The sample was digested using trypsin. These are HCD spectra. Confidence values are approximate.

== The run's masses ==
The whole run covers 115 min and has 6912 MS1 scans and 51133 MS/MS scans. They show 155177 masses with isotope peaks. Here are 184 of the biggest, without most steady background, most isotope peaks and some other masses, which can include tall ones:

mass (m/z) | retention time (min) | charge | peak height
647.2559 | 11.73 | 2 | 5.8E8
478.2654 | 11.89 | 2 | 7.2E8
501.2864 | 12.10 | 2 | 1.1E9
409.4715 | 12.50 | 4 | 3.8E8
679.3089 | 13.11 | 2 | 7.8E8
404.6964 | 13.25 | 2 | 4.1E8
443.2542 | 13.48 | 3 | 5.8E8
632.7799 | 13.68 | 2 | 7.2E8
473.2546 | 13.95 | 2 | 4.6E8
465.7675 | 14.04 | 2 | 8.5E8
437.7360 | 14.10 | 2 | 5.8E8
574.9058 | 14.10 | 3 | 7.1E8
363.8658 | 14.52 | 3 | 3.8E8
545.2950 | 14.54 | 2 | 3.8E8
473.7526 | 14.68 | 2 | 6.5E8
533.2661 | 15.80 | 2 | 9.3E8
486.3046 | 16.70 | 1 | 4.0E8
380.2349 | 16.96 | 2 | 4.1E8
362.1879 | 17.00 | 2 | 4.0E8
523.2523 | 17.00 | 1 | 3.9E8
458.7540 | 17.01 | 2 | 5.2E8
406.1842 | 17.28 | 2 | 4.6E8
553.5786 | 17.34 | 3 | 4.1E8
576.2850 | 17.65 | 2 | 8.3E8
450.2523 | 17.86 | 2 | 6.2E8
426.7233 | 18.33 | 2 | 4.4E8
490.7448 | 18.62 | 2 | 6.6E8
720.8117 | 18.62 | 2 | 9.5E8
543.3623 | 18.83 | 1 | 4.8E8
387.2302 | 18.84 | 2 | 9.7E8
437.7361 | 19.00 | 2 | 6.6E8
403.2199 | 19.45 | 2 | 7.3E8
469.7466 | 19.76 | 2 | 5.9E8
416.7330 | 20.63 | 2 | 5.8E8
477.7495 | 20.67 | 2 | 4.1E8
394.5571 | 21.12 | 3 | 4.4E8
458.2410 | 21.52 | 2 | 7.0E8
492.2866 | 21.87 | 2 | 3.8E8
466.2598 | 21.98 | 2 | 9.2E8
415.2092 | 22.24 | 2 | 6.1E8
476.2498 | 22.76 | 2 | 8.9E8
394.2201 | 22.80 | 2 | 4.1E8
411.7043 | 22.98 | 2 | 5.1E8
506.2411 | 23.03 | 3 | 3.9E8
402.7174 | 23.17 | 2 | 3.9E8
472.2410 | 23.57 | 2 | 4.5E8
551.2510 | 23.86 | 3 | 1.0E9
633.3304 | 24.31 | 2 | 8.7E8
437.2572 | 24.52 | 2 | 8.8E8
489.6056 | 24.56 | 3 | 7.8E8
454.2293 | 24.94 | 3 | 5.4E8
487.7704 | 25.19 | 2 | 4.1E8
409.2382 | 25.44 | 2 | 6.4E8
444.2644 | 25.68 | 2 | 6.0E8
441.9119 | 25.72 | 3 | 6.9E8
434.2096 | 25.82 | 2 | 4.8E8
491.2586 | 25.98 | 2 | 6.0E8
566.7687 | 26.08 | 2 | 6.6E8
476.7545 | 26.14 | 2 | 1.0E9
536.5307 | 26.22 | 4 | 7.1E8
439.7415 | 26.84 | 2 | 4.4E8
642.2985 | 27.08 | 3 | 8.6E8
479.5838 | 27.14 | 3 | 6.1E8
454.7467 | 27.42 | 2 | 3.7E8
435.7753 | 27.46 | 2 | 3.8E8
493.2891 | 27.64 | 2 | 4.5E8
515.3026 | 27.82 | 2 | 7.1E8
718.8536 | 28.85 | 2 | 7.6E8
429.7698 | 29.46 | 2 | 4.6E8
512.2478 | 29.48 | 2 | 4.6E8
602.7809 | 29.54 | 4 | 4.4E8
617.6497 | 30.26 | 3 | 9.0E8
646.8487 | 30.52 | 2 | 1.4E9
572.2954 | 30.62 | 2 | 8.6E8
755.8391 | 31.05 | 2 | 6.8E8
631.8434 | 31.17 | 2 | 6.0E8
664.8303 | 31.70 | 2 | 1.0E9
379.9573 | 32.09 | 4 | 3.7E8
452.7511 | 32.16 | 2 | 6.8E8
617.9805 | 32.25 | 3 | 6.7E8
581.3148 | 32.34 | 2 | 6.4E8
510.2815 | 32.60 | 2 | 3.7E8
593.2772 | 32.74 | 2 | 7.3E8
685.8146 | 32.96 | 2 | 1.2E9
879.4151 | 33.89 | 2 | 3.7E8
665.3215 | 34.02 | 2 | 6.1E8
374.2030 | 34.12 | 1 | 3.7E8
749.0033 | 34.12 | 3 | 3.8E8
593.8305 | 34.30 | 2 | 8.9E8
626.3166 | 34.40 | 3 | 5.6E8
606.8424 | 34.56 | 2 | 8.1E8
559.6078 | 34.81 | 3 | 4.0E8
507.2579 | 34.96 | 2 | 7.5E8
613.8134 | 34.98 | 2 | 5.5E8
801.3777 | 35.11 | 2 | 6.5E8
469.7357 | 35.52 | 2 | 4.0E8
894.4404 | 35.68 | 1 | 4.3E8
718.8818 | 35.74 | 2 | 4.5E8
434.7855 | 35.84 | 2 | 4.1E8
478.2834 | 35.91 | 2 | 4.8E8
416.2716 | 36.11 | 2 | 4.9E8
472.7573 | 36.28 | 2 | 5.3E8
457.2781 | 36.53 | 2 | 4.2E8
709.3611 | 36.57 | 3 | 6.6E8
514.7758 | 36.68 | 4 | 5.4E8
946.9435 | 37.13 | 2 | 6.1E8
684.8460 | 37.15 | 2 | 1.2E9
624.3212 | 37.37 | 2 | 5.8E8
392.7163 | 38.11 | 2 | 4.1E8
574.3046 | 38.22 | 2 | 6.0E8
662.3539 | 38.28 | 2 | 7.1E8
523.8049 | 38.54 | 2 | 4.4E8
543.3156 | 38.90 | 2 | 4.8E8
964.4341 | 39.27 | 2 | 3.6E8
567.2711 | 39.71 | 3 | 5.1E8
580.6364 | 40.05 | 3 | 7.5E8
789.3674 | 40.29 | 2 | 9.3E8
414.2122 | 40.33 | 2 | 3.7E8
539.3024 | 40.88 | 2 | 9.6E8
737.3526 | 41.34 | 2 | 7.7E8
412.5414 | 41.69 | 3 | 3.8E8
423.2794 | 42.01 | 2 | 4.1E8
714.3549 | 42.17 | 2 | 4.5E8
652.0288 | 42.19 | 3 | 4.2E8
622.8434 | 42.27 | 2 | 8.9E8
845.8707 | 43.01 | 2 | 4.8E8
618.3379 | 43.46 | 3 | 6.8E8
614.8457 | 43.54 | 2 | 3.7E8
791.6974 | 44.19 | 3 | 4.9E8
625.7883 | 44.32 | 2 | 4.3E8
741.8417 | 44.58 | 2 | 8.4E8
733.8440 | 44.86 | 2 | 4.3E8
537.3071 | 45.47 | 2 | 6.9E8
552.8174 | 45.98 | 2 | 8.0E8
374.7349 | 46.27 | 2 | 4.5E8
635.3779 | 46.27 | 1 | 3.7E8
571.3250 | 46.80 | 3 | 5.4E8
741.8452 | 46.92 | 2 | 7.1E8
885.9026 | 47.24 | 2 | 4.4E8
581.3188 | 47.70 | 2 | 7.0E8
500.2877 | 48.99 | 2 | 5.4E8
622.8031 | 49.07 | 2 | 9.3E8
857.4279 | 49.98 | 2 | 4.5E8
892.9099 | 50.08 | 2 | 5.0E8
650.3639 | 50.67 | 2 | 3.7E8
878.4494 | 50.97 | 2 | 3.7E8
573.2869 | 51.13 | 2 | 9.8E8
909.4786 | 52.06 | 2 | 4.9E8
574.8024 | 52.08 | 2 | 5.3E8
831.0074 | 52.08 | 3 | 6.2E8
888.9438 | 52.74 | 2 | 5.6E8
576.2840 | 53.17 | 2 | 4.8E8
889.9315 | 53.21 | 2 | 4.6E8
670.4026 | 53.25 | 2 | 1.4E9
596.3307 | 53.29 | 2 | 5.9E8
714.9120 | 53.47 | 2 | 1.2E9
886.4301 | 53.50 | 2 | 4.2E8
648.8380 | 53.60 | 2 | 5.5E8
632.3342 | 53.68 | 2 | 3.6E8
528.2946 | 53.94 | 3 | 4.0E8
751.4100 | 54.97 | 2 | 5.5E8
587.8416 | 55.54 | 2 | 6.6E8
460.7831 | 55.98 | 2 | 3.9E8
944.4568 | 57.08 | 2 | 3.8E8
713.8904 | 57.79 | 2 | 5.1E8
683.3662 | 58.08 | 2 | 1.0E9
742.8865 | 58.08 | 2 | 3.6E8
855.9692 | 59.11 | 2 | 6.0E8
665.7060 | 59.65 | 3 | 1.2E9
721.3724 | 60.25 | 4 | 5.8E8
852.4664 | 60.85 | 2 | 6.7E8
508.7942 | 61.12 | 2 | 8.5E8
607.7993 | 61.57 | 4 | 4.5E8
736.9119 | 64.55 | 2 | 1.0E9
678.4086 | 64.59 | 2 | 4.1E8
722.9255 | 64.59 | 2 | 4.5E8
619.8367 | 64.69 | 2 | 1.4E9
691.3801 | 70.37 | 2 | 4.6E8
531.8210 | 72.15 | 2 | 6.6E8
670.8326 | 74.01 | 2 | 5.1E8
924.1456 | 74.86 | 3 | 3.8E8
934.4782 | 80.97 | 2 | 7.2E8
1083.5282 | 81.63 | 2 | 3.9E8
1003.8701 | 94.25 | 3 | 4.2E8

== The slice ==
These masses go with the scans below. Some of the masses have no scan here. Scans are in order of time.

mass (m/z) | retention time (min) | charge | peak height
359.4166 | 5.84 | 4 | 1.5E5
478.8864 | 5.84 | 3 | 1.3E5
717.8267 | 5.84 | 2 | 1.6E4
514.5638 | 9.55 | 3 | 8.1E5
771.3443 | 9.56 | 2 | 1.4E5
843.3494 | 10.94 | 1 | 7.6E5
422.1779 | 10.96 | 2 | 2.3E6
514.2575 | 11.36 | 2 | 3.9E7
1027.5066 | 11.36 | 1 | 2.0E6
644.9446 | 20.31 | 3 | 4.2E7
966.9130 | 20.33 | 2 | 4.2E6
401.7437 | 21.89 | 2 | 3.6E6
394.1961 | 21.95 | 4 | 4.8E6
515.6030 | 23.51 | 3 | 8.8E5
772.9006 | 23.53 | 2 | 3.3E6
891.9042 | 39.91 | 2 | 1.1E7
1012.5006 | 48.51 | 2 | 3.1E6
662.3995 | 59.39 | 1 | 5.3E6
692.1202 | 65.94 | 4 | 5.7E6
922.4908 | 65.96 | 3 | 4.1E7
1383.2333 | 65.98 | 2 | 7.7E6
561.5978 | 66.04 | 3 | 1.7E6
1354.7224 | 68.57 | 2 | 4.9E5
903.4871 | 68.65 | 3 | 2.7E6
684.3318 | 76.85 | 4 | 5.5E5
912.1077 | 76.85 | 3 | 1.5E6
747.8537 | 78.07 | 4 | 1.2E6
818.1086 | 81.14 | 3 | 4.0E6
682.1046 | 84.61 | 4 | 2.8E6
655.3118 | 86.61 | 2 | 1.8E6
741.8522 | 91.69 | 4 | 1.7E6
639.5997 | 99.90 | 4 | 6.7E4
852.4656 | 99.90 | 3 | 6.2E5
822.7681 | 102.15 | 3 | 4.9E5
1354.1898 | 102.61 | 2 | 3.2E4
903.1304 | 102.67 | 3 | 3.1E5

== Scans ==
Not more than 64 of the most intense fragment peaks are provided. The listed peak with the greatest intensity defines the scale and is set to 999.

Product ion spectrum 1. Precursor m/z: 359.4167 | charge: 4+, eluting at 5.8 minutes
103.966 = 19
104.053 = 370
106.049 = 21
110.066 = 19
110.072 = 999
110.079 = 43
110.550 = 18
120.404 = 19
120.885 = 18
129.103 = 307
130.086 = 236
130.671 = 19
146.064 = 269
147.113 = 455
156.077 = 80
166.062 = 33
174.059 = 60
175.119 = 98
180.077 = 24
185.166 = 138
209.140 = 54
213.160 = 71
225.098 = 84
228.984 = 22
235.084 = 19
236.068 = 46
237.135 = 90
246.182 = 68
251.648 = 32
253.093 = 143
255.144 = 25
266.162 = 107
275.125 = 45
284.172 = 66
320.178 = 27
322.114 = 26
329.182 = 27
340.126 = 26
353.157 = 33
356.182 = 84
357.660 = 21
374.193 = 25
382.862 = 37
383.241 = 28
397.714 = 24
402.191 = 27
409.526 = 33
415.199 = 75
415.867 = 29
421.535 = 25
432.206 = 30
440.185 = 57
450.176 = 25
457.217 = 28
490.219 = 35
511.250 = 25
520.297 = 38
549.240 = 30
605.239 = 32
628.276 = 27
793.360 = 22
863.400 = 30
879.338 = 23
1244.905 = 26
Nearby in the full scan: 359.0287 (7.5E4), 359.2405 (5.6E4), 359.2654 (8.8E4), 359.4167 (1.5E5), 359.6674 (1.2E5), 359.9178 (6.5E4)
Call: [Acetyl]-MDHSQHHHVHK (confidence 99%)
Ions assigned:
  110.072 imm H
  147.113 y1
  104.053 imm M
  129.103 y1-18
  146.064 a1
  130.086 y1-17
  253.093 int. DH
  266.162 y2-18
  237.135 int. HV
  225.098 int. HS
  284.172 y2
  174.059 b1
  209.140 int. HV-28
  275.125 int. HH
  520.297 y4
  382.862 y9^3
  490.219 int. HSQH
  353.157 int. HSQ
  383.241 y3
  329.182 y5^2
  322.114 int. DHS-18
  340.126 int. DHS
  374.193 int. HHV
  511.250 int. HHHV
  397.714 y6^2

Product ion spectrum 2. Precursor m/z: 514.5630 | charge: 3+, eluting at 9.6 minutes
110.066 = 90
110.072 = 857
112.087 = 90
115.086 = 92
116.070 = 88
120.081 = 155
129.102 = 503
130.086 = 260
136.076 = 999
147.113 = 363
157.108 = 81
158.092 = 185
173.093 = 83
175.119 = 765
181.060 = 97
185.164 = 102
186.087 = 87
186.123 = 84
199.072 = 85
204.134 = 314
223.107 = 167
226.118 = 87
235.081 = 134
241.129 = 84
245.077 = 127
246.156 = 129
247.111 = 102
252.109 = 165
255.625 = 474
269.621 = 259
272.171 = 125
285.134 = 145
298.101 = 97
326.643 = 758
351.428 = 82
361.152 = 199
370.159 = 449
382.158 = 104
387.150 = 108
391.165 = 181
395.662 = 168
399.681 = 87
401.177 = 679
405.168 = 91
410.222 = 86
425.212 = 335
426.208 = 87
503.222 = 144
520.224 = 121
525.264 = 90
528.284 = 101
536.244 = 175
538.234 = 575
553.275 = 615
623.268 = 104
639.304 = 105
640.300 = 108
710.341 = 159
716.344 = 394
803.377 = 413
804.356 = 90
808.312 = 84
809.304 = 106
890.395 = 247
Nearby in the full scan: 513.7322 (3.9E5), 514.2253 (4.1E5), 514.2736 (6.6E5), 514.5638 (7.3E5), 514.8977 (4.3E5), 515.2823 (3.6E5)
Call: REDHNSSYQSYR (confidence 99%)
Ions assigned:
  136.076 imm Y
  110.072 imm H
  175.119 y1
  326.643 b5^2
  401.177 b3
  553.275 y4
  538.234 b4
  370.159 b6^2
  803.377 y6
  716.344 y5
  425.212 y3
  269.621 b4^2
  890.395 y7
  361.152 b6-18^2
  158.092 y1-17
  536.244 y4-17
  252.109 int. HN
  245.077 int. ED
  520.224 b4-18
  809.304 b7-17
  405.168 b7-17^2
  112.087 imm R-17
  157.108 y1-18

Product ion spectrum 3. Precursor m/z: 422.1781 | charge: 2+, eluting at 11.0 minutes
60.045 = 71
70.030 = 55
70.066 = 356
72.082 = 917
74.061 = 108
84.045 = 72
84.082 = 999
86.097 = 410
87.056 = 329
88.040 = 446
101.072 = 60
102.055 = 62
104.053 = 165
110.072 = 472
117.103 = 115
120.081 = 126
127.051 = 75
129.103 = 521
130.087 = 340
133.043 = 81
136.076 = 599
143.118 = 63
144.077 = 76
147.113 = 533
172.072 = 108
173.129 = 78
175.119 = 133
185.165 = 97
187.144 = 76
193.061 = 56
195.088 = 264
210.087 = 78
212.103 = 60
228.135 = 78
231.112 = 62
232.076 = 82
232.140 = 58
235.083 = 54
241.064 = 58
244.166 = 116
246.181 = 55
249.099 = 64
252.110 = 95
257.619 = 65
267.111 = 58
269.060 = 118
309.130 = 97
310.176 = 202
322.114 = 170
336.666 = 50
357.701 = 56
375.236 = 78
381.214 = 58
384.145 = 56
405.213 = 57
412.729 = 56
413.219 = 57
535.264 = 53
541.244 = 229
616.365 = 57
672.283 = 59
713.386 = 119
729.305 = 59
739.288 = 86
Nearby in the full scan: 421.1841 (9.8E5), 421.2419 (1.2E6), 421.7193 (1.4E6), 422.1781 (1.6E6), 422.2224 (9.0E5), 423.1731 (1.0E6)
Call: NGMC[Carbamidomethyl]AYK (confidence 99%)
Ions assigned:
  84.082 imm K-17
  136.076 imm Y
  147.113 y1
  129.103 y1-18
  130.087 y1-17
  87.056 a1
  541.244 y4
  310.176 y2
  104.053 imm M
  172.072 b2
  133.043 imm C(cam)
  144.077 a2
  729.305 y6
  672.283 y5
  381.214 y3

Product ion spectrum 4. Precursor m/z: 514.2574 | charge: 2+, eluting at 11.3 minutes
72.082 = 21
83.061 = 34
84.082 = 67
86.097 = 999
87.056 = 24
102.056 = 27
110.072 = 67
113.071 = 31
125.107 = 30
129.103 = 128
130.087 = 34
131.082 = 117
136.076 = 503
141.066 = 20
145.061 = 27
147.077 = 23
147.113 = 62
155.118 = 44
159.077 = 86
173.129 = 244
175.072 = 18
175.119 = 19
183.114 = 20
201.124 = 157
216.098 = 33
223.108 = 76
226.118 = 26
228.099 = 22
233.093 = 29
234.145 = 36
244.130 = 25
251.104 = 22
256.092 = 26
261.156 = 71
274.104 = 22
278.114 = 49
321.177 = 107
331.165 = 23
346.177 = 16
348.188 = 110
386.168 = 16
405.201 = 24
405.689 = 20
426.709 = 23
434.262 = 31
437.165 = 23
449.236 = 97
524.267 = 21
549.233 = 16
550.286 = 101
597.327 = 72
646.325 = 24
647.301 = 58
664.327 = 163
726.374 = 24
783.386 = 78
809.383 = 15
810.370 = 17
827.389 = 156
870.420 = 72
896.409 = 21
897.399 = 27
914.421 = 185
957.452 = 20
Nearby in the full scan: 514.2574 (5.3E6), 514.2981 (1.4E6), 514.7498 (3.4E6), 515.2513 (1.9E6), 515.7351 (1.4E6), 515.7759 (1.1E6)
Call: LSYNTTSNK (confidence 99%)
Ions assigned:
  86.097 imm L/I
  136.076 imm Y
  173.129 a2
  914.421 y8
  664.327 y6
  201.124 b2
  827.389 y7
  129.103 y1-18
  348.188 y3
  550.286 y5
  449.236 y4
  223.108 int. SY-28
  261.156 y2
  84.082 imm K-17
  147.113 y1
  647.301 y6-17
  278.114 int. YN
  130.087 y1-17
  216.098 int. NT
  233.093 int. SY-18
  897.399 y8-17
  244.130 y2-17
  87.056 imm N
  331.165 y3-17
  251.104 int. SY
  896.409 y8-18
  183.114 b2-18
  405.689 y7-17^2
  810.370 y7-17
  346.177 b3-18
  809.383 y7-18

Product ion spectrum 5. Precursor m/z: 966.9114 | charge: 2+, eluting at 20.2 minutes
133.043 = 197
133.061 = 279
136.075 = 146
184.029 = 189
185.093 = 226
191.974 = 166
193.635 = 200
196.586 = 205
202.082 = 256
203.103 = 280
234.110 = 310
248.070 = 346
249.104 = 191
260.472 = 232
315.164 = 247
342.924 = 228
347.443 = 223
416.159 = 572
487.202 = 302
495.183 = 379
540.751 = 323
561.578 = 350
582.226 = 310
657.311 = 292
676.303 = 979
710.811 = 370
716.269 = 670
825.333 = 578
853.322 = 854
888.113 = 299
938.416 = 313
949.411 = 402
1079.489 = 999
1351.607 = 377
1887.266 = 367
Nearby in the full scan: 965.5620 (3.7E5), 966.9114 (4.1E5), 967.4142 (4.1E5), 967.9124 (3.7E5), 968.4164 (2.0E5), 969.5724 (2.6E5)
Call: YDHANDHIISNASC[Carbamidomethyl]TTN (confidence 99%)
Ions assigned:
  1079.489 b9
  676.303 b12^2
  853.322 b7
  716.269 b6
  825.333 a7
  416.159 b3
  949.411 y9-18
  495.183 y4
  1351.607 b12
  710.811 b13-18^2
  248.070 int. SC[Carbamidomethyl]
  582.226 y5
  234.110 y2
  487.202 b4
  203.103 int. TT
  133.061 y1
  202.082 int. SN
  185.093 int. TT-18
  133.043 imm C(cam)
  136.075 imm Y

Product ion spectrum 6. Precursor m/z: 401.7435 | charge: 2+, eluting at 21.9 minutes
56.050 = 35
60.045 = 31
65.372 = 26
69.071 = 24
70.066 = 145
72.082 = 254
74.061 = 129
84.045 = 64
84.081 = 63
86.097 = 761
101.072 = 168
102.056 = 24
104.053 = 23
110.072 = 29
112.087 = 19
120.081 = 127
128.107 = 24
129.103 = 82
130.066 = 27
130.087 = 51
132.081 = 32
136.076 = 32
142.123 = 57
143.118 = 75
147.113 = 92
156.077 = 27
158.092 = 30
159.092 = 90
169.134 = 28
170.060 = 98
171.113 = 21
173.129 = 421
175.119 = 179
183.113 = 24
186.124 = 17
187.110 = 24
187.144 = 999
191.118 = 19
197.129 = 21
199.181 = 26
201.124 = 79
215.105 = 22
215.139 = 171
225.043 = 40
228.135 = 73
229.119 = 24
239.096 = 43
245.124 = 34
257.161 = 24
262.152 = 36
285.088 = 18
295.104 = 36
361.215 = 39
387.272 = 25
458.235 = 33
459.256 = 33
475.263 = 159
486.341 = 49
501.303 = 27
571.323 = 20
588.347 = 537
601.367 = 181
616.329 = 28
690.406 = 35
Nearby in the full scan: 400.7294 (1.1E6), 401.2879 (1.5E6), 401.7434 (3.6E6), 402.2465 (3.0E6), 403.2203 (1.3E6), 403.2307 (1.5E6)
Call: TILNVSR (confidence 98%)
Ions assigned:
  187.144 a2
  86.097 imm L/I
  588.347 y5
  72.082 imm V
  175.119 y1
  215.139 b2
  475.263 y4
  74.061 a1
  228.135 int. LN
  262.152 y2
  245.124 y2-17
  458.235 y4-17
  60.045 imm S
  158.092 y1-17
  197.129 b2-18
  571.323 y5-17
  112.087 imm R-17

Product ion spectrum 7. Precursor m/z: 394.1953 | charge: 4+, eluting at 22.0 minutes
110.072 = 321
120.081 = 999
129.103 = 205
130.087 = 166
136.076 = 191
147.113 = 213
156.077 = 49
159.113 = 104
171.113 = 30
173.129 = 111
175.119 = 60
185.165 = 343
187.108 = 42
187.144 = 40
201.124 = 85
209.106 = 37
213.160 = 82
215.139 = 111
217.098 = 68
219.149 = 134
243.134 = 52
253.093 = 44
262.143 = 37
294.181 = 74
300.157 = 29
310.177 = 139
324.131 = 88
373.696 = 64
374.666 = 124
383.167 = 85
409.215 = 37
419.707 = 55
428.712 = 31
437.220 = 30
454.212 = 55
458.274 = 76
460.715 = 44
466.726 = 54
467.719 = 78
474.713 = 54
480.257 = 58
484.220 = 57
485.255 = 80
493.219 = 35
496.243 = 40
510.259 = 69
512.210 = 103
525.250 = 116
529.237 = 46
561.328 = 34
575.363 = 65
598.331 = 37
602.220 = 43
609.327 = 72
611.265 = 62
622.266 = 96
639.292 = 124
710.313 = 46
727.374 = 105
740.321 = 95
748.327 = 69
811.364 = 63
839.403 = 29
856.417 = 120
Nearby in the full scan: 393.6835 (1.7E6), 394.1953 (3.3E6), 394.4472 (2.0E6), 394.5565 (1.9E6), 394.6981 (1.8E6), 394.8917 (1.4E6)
Call: QRDELDAHVAEYK (confidence 99%)
Ions assigned:
  110.072 imm H
  147.113 y1
  129.103 y1-18
  136.076 imm Y
  130.087 y1-17
  310.177 y2
  512.210 b4-17
  740.321 b6-17
  324.131 int. DAH
  383.167 b3-17
  609.327 y5
  510.259 y4
  373.696 y6^2
  811.364 b7-17
  474.713 b8-17^2
  466.726 y8^2
  529.237 b4
  409.215 y7^2
  300.157 int. LDA

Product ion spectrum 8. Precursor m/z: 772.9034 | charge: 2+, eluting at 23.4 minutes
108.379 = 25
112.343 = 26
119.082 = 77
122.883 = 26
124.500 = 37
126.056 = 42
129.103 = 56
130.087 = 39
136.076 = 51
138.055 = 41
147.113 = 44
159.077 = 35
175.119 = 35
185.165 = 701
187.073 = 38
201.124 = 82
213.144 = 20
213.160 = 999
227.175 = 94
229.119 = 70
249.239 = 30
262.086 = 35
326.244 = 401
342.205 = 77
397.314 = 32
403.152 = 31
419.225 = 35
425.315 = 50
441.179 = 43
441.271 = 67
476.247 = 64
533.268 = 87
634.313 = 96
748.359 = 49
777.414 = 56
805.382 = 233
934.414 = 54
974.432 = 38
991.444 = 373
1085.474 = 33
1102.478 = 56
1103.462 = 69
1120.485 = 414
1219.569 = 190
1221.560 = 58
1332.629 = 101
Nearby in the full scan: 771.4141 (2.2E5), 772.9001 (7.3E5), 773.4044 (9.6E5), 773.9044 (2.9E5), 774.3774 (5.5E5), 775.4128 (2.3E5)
Call: VILVEGEGNTGGNSAK (confidence 99%)
Ions assigned:
  213.160 b2
  185.165 a2
  1120.485 y12
  326.244 b3
  991.444 y11
  805.382 y9
  1332.629 y14
  634.313 y7
  227.175 int. IL
  533.268 y6
  201.124 y2-17
  342.205 int. LVE
  229.119 int. VE
  1103.462 y12-17
  476.247 y5
  1102.478 y12-18
  129.103 y1-18
  934.414 y10
  425.315 b4
  748.359 y8
  147.113 y1
  130.087 y1-17
  187.073 int. EG
  419.225 y4
  159.077 int. TG

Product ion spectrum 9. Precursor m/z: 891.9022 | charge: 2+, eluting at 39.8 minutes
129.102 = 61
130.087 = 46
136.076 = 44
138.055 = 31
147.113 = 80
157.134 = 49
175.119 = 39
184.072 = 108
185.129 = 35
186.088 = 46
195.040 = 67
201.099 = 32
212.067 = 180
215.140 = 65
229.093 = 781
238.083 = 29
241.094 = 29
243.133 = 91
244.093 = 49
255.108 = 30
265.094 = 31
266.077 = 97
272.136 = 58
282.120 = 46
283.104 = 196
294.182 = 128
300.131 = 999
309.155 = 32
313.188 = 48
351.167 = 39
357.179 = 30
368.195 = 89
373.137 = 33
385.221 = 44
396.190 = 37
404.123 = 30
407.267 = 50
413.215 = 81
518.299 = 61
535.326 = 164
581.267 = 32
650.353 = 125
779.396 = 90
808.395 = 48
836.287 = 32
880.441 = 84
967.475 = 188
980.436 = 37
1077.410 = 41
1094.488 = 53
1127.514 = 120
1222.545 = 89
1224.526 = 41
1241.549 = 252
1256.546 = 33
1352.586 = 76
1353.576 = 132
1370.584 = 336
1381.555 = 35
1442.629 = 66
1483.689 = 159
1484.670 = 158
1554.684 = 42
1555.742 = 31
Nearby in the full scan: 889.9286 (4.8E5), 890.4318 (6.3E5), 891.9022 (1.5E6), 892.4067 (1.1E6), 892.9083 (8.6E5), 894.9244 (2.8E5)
Call: NNAIENC[Carbamidomethyl]STEDQLFK (confidence 99%)
Ions assigned:
  300.131 b3
  229.093 b2
  1370.584 y11
  1241.549 y10
  283.104 b3-17
  967.475 y8
  212.067 b2-17
  535.326 y4
  1483.689 y12
  1353.576 y11-17
  294.182 y2
  650.353 y5
  1127.514 y9
  779.396 y6
  880.441 y7
  413.215 b4
  147.113 y1
  1352.586 y11-18
  129.102 y1-18
  518.299 y4-17
  272.136 a3
  407.267 y3
  157.134 int. AI-28
  244.093 int. EN
  130.087 y1-17
  186.088 int. NA
  282.120 b3-18
  385.221 a4
  1224.526 y10-17
  396.190 b4-17
  185.129 int. AI
  373.137 int. EDQ
  201.099 a2
  357.179 int. IEN
  404.123 int. ENC[Carbamidomethyl]
Probably mixed in: ELVGYGANGDNIYQDR (2+, m/z 892.42): y1 175.119, b2 243.133, y4 581.267, y6 808.395, y9 1094.488, y11 1222.545, y13 1442.629

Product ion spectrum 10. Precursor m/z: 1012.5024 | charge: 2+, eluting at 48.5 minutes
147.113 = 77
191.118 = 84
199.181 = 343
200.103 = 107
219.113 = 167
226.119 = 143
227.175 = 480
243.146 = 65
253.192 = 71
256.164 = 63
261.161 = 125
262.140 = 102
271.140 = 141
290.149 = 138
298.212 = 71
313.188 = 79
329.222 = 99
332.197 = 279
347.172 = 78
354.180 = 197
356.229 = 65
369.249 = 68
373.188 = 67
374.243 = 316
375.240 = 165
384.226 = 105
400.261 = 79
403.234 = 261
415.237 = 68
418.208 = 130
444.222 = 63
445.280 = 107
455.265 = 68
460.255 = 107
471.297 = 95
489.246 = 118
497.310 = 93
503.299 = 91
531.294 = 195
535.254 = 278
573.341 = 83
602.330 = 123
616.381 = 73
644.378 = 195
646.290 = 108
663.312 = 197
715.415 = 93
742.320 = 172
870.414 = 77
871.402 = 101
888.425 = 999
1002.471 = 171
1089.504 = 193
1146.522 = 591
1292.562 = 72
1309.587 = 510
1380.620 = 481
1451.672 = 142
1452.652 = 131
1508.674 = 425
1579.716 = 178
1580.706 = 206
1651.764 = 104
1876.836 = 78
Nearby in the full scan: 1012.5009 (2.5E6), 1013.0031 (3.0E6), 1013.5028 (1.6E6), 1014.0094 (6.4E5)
Call: ILFAAGAAYGSNPQQC[Carbamidomethyl]LDK (confidence 99%)
Ions assigned:
  888.425 y7
  1146.522 y10
  1309.587 y11
  1380.620 y12
  227.175 b2
  1508.674 y14
  199.181 a2
  374.243 b3
  332.197 int. LFA
  535.254 y4
  403.234 int. LFAA
  1580.706 y15 13C
  354.180 int. PQQ
  663.312 y5
  644.378 b7
  1089.504 y9
  1579.716 y15
  742.320 int. PQQC[Carbamidomethyl]LD
  1002.471 y8
  219.113 int. FA
  226.119 int. PQ
  1451.672 y13
  271.140 int. AAGA
  290.149 int. FAA
  261.161 int. LF
  646.290 y5-17
  445.280 b4
  200.103 int. AAG
  262.140 y2
  871.402 y7-17
  715.415 b8
  191.118 int. FA-28
  573.341 b6
  347.172 int. FAAG
  147.113 y1
  870.414 y7-18
  616.381 a7
  1292.562 y11-17
  356.229 b3-18

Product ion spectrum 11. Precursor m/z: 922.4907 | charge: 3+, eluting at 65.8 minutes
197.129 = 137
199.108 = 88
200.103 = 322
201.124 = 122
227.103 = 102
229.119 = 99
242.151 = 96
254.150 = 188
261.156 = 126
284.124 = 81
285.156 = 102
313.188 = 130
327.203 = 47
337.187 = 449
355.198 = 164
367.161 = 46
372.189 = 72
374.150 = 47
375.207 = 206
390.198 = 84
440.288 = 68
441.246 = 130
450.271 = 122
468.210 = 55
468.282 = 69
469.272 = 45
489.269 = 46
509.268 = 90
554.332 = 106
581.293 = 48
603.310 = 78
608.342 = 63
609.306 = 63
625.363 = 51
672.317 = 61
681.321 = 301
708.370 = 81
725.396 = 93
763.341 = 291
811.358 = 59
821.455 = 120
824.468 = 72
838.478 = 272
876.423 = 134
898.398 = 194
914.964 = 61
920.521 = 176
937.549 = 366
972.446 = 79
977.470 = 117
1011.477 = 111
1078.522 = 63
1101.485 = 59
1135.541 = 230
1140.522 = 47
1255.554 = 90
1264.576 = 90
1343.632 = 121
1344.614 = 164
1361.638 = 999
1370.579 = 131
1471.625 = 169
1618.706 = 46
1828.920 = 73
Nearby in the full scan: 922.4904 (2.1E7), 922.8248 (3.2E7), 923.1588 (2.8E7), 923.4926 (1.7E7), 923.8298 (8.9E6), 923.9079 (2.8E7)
Call: AQIQIGNIVPVGTLPEGTTIC[Carbamidomethyl]NVENK (confidence 99%)
Ions assigned:
  1361.638 y12
  937.549 b9
  200.103 b2
  681.321 y12^2
  763.341 y6
  838.478 b8
  1135.541 y10
  254.150 int. PVG
  920.521 b9-17
  1344.614 y12-17
  355.198 int. PVGT
  197.129 int. VP
  876.423 y7
  313.188 b3
  441.246 b4
  261.156 y2
  201.124 int. VE-28
  1343.632 y12-18
  821.455 b8-17
  977.470 y8
  554.332 b5
  285.156 int. IGN
  227.103 int. PE
  229.119 int. VE
  242.151 int. QI
  725.396 b7
  1264.576 y11
  199.108 int. PE-28
  390.198 y3
  284.124 int. PEG
  708.370 b7-17
  603.310 y5
  1828.920 y17
  372.189 y3-18
  468.282 int. PVGTL
  1078.522 y9
  914.964 y17^2
  672.317 y12-18^2
  327.203 int. NIV
  374.150 int. C[Carbamidomethyl]NV
  489.269 y4

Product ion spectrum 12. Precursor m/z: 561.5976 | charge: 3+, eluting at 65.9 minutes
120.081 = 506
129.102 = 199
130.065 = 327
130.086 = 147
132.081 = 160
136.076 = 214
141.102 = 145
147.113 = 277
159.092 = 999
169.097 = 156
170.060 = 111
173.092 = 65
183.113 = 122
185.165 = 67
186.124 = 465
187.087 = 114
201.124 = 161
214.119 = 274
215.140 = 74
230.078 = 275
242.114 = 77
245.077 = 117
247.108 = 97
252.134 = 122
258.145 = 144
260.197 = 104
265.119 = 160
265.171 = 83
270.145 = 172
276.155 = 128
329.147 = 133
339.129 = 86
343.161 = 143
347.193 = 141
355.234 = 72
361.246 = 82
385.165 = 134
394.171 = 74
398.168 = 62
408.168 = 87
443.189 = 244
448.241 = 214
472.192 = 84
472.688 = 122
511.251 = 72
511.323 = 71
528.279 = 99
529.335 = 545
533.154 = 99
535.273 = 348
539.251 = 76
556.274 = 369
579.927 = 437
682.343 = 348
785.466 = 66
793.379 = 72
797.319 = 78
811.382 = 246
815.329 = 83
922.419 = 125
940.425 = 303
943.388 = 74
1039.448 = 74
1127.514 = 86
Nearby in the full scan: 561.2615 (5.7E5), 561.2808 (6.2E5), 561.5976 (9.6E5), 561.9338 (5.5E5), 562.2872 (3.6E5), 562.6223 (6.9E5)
Call: no reliable match

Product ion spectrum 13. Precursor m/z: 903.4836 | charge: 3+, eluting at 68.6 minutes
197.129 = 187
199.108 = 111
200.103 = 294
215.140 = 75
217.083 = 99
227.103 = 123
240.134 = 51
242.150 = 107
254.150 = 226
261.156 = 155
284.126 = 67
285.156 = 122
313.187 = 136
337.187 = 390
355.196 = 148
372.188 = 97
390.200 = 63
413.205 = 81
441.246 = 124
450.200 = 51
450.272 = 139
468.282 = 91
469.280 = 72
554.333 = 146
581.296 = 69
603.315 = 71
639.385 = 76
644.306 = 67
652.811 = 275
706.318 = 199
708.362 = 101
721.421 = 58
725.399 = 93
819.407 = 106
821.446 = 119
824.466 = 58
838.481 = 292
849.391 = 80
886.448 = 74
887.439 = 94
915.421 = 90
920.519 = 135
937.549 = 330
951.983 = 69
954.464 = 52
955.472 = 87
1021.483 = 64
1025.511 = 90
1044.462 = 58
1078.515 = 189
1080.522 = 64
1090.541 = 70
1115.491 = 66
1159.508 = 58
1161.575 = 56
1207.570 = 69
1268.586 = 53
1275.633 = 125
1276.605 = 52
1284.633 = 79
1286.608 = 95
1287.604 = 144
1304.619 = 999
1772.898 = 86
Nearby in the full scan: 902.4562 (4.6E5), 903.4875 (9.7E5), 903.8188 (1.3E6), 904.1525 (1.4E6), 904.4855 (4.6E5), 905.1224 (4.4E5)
Against scan 11, the neutral mass is about 57.02 Da lighter. Recurring here: that scan's b4, b5, b7, b8, b9, y2, y3 and y5. Shifted by that mass: that scan's y6 to 706.318, y7 to 819.407, y10 to 1078.515, y11 to 1207.570, y12 to 1304.619.
Call: AQIQIGNIVPVGTLPEGTTICNVENK (confidence 99%)
Ions assigned:
  1304.619 y12
  937.549 b9
  200.103 b2
  838.481 b8
  652.811 y12^2
  254.150 int. PVG
  706.318 y6
  1078.515 y10
  197.129 int. VP
  261.156 y2
  355.196 int. PVGT
  554.333 b5
  1287.604 y12-17
  313.187 b3
  920.519 b9-17
  441.246 b4
  227.103 int. PE
  285.156 int. IGN
  821.446 b8-17
  199.108 int. PE-28
  242.150 int. QI
  819.407 y7
  708.362 b7-17
  372.188 y3-18
  1286.608 y12-18
  725.399 b7
  468.282 int. PVGTL
  215.140 int. TL
  886.448 y17^2
  603.315 y5
  1207.570 y11
  284.126 int. PEG
  644.306 y12-17^2
  390.200 y3

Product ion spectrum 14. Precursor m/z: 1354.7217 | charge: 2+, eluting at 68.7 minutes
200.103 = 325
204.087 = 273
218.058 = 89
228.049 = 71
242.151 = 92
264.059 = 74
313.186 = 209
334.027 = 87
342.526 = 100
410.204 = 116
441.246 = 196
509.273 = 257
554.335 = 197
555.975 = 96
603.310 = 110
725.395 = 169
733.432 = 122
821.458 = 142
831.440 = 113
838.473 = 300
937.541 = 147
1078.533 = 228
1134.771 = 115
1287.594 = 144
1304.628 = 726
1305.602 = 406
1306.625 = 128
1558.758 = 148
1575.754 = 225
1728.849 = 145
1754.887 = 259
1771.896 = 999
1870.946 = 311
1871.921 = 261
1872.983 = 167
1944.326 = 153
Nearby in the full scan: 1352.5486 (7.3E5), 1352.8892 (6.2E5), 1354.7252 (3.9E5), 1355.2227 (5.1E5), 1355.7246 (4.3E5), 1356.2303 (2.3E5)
Same neutral mass as scan 13, at another charge and at about the same time. The peaks in common include that scan's b4, b5, b7, b8, b9, y5, y10 and y12.
Call: AQIQIGNIVPVGTLPEGTTICNVENK (confidence 90%)
Ions assigned:
  1771.896 y17
  1304.628 y12
  200.103 b2
  1870.946 y18
  838.473 b8
  1754.887 y17-17
  1078.533 y10
  1575.754 y15
  313.186 b3
  554.335 b5
  441.246 b4
  725.395 b7
  1872.983 b19-17
  1558.758 y15-17
  937.541 b9
  1287.594 y12-17
  821.458 b8-17
  603.310 y5
  242.151 int. QI
  218.058 int. CN

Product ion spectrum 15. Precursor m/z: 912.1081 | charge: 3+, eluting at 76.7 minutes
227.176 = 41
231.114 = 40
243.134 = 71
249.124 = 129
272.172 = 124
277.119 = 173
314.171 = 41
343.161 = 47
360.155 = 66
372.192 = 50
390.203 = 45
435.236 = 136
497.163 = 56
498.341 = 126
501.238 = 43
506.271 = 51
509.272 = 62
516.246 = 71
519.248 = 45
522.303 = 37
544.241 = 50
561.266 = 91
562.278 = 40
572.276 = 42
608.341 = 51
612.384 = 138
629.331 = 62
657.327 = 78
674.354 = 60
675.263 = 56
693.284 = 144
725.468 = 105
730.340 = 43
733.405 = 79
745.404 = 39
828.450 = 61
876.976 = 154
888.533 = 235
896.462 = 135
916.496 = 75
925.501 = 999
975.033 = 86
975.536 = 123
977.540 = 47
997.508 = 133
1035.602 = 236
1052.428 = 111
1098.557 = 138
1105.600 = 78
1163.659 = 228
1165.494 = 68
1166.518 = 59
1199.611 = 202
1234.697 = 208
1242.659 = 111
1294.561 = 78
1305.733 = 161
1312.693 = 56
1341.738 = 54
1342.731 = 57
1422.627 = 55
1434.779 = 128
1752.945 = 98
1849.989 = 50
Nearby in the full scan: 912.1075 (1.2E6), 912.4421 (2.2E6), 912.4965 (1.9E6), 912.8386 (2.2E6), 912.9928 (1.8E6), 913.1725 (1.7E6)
Call: EDDHPVPFDLEQLTTTYNLAYPR (confidence 99%)
Ions assigned:
  1199.611 y10
  693.284 b6
  1098.557 y9
  435.236 y3
  896.462 y7
  997.508 y8
  272.172 y2
  1052.428 b9
  733.405 y6
  1294.561 b11
  360.155 int. PFD
  675.263 b6-18
  497.163 b4
  1312.693 y11
  1422.627 b12
  506.271 y4
  730.340 int. PFDLEQ
Probably mixed in: AFDNLLIVPPGSGIVHQVNLEYLAR (3+, m/z 912.50): y4 522.303, b5 561.266, b6 674.354, y8 977.540, y9 1105.600, y10 1242.659, y16 1752.945, y17 1849.989

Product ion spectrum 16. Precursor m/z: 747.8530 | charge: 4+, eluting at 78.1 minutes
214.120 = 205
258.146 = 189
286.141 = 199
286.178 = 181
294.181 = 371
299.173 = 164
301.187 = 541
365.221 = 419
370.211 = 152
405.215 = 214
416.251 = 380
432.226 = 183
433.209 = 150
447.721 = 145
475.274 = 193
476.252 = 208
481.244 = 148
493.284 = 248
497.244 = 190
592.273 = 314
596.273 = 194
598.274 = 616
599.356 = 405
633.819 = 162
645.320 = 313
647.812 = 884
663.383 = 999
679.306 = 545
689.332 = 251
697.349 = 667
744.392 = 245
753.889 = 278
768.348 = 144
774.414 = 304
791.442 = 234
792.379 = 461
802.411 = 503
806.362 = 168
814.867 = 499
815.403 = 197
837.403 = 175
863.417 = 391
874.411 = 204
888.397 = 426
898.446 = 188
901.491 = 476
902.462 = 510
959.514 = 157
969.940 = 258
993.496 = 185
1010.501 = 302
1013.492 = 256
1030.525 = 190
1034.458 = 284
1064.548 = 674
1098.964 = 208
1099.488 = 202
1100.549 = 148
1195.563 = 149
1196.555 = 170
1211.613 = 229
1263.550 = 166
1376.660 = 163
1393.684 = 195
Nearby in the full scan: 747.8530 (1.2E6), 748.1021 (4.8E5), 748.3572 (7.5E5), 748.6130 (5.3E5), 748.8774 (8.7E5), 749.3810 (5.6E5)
Call: NVNYHSFC[Carbamidomethyl]QLLHDFYEEQGIQAFK via the M+1 peak (confidence 99%)
Ions assigned:
  663.383 y6
  598.274 y10-17^2
  902.462 y8-18
  814.867 b13^2
  888.397 b14^2
  365.221 y3
  294.181 y2
  774.414 y7-17
  1034.458 b16^2
  969.940 b15^2
  493.284 y4
  791.442 y7
  476.252 y4-17
  1098.964 b17^2
  214.120 b2
  806.362 y13^2
  1263.550 b10
  299.173 int. QGI
  1376.660 b11
  370.211 int. GIQA
  1195.563 y10-17

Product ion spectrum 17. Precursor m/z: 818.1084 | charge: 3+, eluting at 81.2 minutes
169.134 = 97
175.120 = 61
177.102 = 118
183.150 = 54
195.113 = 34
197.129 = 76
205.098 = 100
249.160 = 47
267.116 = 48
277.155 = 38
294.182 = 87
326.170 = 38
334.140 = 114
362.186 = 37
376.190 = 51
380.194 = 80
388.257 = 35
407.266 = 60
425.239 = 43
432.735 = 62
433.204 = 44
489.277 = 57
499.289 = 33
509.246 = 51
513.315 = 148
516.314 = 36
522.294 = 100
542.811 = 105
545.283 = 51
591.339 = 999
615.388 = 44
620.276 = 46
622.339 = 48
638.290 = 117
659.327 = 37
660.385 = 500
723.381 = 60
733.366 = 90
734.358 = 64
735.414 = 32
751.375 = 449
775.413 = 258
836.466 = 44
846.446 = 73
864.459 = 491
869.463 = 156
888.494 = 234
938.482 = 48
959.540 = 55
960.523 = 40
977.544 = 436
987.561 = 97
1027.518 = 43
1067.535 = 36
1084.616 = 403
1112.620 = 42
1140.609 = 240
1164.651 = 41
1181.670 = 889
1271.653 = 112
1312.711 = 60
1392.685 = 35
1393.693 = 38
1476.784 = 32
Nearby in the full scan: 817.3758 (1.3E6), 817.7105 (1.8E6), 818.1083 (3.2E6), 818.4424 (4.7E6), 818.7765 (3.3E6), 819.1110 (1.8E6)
Call: EIHSGNLIIYMPPVLDFPAAVR (confidence 99%)
Ions assigned:
  591.339 y11^2
  1181.670 y11
  660.385 y6
  864.459 b8
  751.375 b7
  977.544 b9
  1084.616 y10
  775.413 y7
  1140.609 b10
  888.494 y8
  513.315 y5
  638.290 b6
  1271.653 b11
  542.811 y10^2
  522.294 int. PPVLD
  987.561 y9
  169.134 int. PV-28
  294.182 int. PPV
  380.194 b3
  197.129 int. PV
  846.446 b8-18
  432.735 b8^2
  175.120 y1
  723.381 a7
  407.266 int. PPVL
  1312.711 y12
  489.277 b9^2
  959.540 b9-18
  376.190 b7^2
  249.160 int. IY-28
  620.276 b6-18
  836.466 a8
  425.239 int. PVLD
  1164.651 y11-17
  960.523 b9-17
  277.155 int. IY
  362.186 b3-18
  195.113 int. PP

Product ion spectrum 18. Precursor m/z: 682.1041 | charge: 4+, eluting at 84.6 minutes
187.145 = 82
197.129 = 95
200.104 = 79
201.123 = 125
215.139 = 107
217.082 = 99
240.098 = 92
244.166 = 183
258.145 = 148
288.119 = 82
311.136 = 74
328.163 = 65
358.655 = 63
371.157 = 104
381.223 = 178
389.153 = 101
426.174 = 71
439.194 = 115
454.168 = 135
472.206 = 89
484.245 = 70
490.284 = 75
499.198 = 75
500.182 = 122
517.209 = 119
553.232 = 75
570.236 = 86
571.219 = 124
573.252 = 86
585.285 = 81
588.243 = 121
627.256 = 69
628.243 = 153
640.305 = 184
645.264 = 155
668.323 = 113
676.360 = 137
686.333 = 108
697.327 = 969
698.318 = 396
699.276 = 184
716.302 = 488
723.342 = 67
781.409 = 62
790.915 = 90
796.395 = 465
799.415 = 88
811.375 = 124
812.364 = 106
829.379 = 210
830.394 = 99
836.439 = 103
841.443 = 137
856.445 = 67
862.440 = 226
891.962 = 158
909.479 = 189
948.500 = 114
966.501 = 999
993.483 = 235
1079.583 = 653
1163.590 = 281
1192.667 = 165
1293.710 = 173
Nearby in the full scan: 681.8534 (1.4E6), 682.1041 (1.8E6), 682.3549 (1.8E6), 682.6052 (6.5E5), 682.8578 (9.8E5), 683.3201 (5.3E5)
Call: QMEQAGAILTTSEATILGLVGGSDHPK via the M+1 peak (confidence 99%)
Ions assigned:
  966.501 y10
  697.327 y7
  1079.583 y11
  716.302 b7
  796.395 y8
  829.379 b8
  909.479 y9
  699.276 b7-17
  640.305 y6
  244.166 y2
  381.223 y3
  1293.710 y13
  1192.667 y12
  891.962 y18^2
  645.264 b6
  628.243 b6-17
  841.443 y17^2
  571.219 b5-17
  811.375 b8-18
  500.182 b4-17
  588.243 b5
  517.209 b4
  948.500 y19^2
  215.139 int. LT
  812.364 b8-17
  389.153 b3
  217.082 int. SE
  197.129 int. LT-18
  790.915 y16^2
  570.236 b5-18
  288.119 int. SEA
  187.145 int. LT-28
  200.104 int. QA
  499.198 b4-18
  627.256 b6-18
  328.163 int. QAGA

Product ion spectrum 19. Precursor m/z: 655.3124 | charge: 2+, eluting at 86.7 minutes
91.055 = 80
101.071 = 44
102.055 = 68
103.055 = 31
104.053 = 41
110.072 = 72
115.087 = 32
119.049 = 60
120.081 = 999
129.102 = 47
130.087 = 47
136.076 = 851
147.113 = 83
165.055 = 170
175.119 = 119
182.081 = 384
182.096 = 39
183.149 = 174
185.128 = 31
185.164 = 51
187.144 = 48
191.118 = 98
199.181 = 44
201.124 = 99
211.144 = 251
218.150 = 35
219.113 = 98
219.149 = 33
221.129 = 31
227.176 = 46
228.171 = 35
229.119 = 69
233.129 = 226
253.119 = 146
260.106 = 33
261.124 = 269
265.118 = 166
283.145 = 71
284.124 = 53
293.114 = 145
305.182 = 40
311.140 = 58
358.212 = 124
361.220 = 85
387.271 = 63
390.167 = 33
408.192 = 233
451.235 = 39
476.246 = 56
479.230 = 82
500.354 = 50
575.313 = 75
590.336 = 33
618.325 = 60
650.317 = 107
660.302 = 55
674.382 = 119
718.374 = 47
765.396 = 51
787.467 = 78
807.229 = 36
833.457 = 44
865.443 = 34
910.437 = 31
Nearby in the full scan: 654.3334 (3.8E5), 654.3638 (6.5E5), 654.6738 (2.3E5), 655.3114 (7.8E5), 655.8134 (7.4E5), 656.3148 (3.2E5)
Call: YEPLFPYFAY (confidence 99%)
Ions assigned:
  120.081 imm F
  136.076 imm Y
  182.081 y1
  261.124 int. PY
  211.144 int. PL
  408.192 int. FPY
  233.129 int. PY-28
  183.149 int. PL-28
  265.118 a2
  253.119 y2
  293.114 b2
  358.212 int. PLF
  650.317 b5
  191.118 int. FA-28
  219.113 int. FA
  479.230 int. PYFA
  283.145 int. YF-28
  102.055 imm E
  618.325 int. PLFPY
  311.140 int. YF
  660.302 y5
  765.396 int. PLFPYF
  390.167 b3
  910.437 b7

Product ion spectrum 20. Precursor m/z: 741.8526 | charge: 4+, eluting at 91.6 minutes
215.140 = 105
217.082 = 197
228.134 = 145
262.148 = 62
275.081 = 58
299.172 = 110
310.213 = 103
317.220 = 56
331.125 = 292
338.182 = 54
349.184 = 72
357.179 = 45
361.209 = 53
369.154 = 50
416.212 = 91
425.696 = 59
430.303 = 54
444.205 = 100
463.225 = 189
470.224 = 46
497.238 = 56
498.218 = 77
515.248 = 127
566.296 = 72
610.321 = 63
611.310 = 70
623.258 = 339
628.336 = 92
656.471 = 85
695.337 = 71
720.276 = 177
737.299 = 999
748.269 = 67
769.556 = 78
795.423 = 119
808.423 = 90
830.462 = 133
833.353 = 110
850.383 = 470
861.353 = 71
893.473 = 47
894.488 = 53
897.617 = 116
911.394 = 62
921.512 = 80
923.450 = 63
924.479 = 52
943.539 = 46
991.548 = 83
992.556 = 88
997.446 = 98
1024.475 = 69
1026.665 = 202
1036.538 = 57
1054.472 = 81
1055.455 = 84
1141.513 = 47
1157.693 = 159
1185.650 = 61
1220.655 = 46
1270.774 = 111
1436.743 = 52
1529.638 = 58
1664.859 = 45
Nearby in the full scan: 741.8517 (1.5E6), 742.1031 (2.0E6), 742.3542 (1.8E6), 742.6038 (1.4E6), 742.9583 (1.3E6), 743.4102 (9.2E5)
Call: SENLALIEEVTHVLDC[Carbamidomethyl]SGFLNC[Carbamidomethyl]NSSR (confidence 99%)
Ions assigned:
  737.299 y6
  850.383 y7
  623.258 y5
  331.125 b3
  217.082 b2
  463.225 y4
  720.276 y6-17
  228.134 int. NL
  515.248 b5
  299.172 int. NLA
  833.353 y7-17
  444.205 b4
  997.446 y8
  628.336 b6
  416.212 a4
  1054.472 y9
  498.218 b5-17
  349.184 y3
  611.310 b6-17
  610.321 b6-18
  262.148 y2
  425.696 y7^2
  275.081 int. NC[Carbamidomethyl]
  1529.638 y13
  497.238 b5-18
  338.182 int. VTH
  369.154 y6^2
  1141.513 y10
  357.179 int. ENL

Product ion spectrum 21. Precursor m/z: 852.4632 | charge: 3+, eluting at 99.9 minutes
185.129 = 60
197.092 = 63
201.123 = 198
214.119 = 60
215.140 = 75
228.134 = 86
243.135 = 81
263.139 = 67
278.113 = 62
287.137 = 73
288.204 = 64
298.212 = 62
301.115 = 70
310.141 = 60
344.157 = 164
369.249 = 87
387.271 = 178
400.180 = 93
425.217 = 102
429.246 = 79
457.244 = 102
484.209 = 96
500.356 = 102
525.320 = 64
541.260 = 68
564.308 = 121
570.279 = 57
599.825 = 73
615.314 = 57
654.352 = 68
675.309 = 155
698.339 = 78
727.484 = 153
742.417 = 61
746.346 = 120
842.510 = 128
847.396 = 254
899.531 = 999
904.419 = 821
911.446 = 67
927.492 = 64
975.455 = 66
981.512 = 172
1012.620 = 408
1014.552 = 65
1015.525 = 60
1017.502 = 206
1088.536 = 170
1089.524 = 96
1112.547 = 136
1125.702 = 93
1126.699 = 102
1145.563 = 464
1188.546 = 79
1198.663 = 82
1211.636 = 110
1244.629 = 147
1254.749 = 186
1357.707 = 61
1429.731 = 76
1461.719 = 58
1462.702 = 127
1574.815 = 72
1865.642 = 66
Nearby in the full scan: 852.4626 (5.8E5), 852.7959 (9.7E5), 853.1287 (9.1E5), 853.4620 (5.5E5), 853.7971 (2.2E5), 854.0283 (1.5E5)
Call: SAQGISAASQLLALVGAIGTASYSYR (confidence 90%)
Ions assigned:
  904.419 y8
  1145.563 y11
  847.396 y7
  1017.502 y9
  1088.536 y10
  344.157 b4
  675.309 y5
  1244.629 y12
  746.346 y6
  425.217 y3
  457.244 b5
  228.134 int. VGA
  1198.663 b13
  429.246 a5
  287.137 b3
  298.212 int. LLA
  1357.707 y13
  615.314 b7
Probably mixed in: VNPTELEQYNIEILGDNLIVIR (3+, m/z 852.47): b2 214.119, y2 288.204, y3 387.271, y4 500.356, b5 541.260, y6 727.484, y7 842.510, y8 899.531, b8 911.446, y9 1012.620, y10 1125.702, y11 1254.749

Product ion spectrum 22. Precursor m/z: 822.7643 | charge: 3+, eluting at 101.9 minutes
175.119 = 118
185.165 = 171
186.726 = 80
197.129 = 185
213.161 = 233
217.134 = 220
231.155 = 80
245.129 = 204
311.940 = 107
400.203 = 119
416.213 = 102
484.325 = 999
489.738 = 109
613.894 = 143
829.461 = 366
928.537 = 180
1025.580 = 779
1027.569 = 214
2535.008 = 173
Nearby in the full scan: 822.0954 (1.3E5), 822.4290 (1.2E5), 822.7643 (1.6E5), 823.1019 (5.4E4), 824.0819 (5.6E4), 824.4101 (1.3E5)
Call: unidentified

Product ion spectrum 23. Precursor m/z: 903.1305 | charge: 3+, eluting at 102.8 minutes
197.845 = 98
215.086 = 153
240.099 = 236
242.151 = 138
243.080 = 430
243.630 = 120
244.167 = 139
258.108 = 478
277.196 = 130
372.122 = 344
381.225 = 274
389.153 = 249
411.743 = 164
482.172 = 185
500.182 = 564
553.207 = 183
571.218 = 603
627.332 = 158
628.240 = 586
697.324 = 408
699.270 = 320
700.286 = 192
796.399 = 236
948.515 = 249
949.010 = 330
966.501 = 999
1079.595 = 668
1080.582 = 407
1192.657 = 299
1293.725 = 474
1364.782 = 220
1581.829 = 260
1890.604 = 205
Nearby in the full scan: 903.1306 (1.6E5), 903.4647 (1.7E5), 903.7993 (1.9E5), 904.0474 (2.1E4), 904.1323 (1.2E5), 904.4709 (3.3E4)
Call: [Gln->pyro-Glu]-QMEQAGAILTTSEATILGLVGGSDHPK (confidence 99%)
Ions assigned:
  966.501 y10
  1079.595 y11
  571.218 b5
  628.240 b6
  500.182 b4
  258.108 int. EQ
  1293.725 y13
  243.080 b2
  697.324 y7
  372.122 b3
  949.010 y19^2 13C
  699.270 b7
  1192.657 y12
  381.225 y3
  948.515 y19^2
  796.399 y8
  240.099 int. EQ-18
  482.172 b4-18
  553.207 b5-18
  215.086 a2
  244.167 y2
  242.151 int. GAI

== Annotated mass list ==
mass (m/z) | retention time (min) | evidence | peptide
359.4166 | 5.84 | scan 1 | [Acetyl]-MDHSQHHHVHK
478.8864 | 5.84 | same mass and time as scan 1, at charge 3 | [Acetyl]-MDHSQHHHVHK
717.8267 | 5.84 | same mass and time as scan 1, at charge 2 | [Acetyl]-MDHSQHHHVHK
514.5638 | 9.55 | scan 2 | REDHNSSYQSYR
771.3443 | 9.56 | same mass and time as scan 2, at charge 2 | REDHNSSYQSYR
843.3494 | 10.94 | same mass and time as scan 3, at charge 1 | NGMC[Carbamidomethyl]AYK
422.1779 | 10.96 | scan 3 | NGMC[Carbamidomethyl]AYK
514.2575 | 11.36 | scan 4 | LSYNTTSNK
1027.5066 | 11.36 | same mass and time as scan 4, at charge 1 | LSYNTTSNK
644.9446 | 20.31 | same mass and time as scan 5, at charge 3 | YDHANDHIISNASC[Carbamidomethyl]TTN
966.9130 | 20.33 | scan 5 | YDHANDHIISNASC[Carbamidomethyl]TTN
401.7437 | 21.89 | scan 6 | TILNVSR
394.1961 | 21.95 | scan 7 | QRDELDAHVAEYK
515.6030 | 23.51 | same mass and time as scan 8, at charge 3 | VILVEGEGNTGGNSAK
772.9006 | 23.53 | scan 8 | VILVEGEGNTGGNSAK
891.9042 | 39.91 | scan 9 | NNAIENC[Carbamidomethyl]STEDQLFK
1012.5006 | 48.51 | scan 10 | ILFAAGAAYGSNPQQC[Carbamidomethyl]LDK
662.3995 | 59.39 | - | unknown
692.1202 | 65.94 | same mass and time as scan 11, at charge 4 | AQIQIGNIVPVGTLPEGTTIC[Carbamidomethyl]NVENK
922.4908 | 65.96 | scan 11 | AQIQIGNIVPVGTLPEGTTIC[Carbamidomethyl]NVENK
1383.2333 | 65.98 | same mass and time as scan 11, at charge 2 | AQIQIGNIVPVGTLPEGTTIC[Carbamidomethyl]NVENK
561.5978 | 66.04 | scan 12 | unknown
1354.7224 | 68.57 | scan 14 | AQIQIGNIVPVGTLPEGTTICNVENK
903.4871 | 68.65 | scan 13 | AQIQIGNIVPVGTLPEGTTICNVENK
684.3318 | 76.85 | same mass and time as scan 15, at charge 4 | EDDHPVPFDLEQLTTTYNLAYPR
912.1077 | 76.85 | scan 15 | EDDHPVPFDLEQLTTTYNLAYPR
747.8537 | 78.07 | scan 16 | NVNYHSFC[Carbamidomethyl]QLLHDFYEEQGIQAFK via the M+1 peak
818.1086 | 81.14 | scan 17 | EIHSGNLIIYMPPVLDFPAAVR
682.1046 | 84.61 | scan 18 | QMEQAGAILTTSEATILGLVGGSDHPK via the M+1 peak
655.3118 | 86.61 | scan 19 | YEPLFPYFAY
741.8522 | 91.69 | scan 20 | SENLALIEEVTHVLDC[Carbamidomethyl]SGFLNC[Carbamidomethyl]NSSR
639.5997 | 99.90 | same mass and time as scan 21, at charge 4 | SAQGISAASQLLALVGAIGTASYSYR
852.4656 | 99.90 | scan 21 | SAQGISAASQLLALVGAIGTASYSYR
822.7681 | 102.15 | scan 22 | unknown
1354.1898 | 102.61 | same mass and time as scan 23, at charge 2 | [Gln->pyro-Glu]-QMEQAGAILTTSEATILGLVGGSDHPK
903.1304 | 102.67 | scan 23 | [Gln->pyro-Glu]-QMEQAGAILTTSEATILGLVGGSDHPK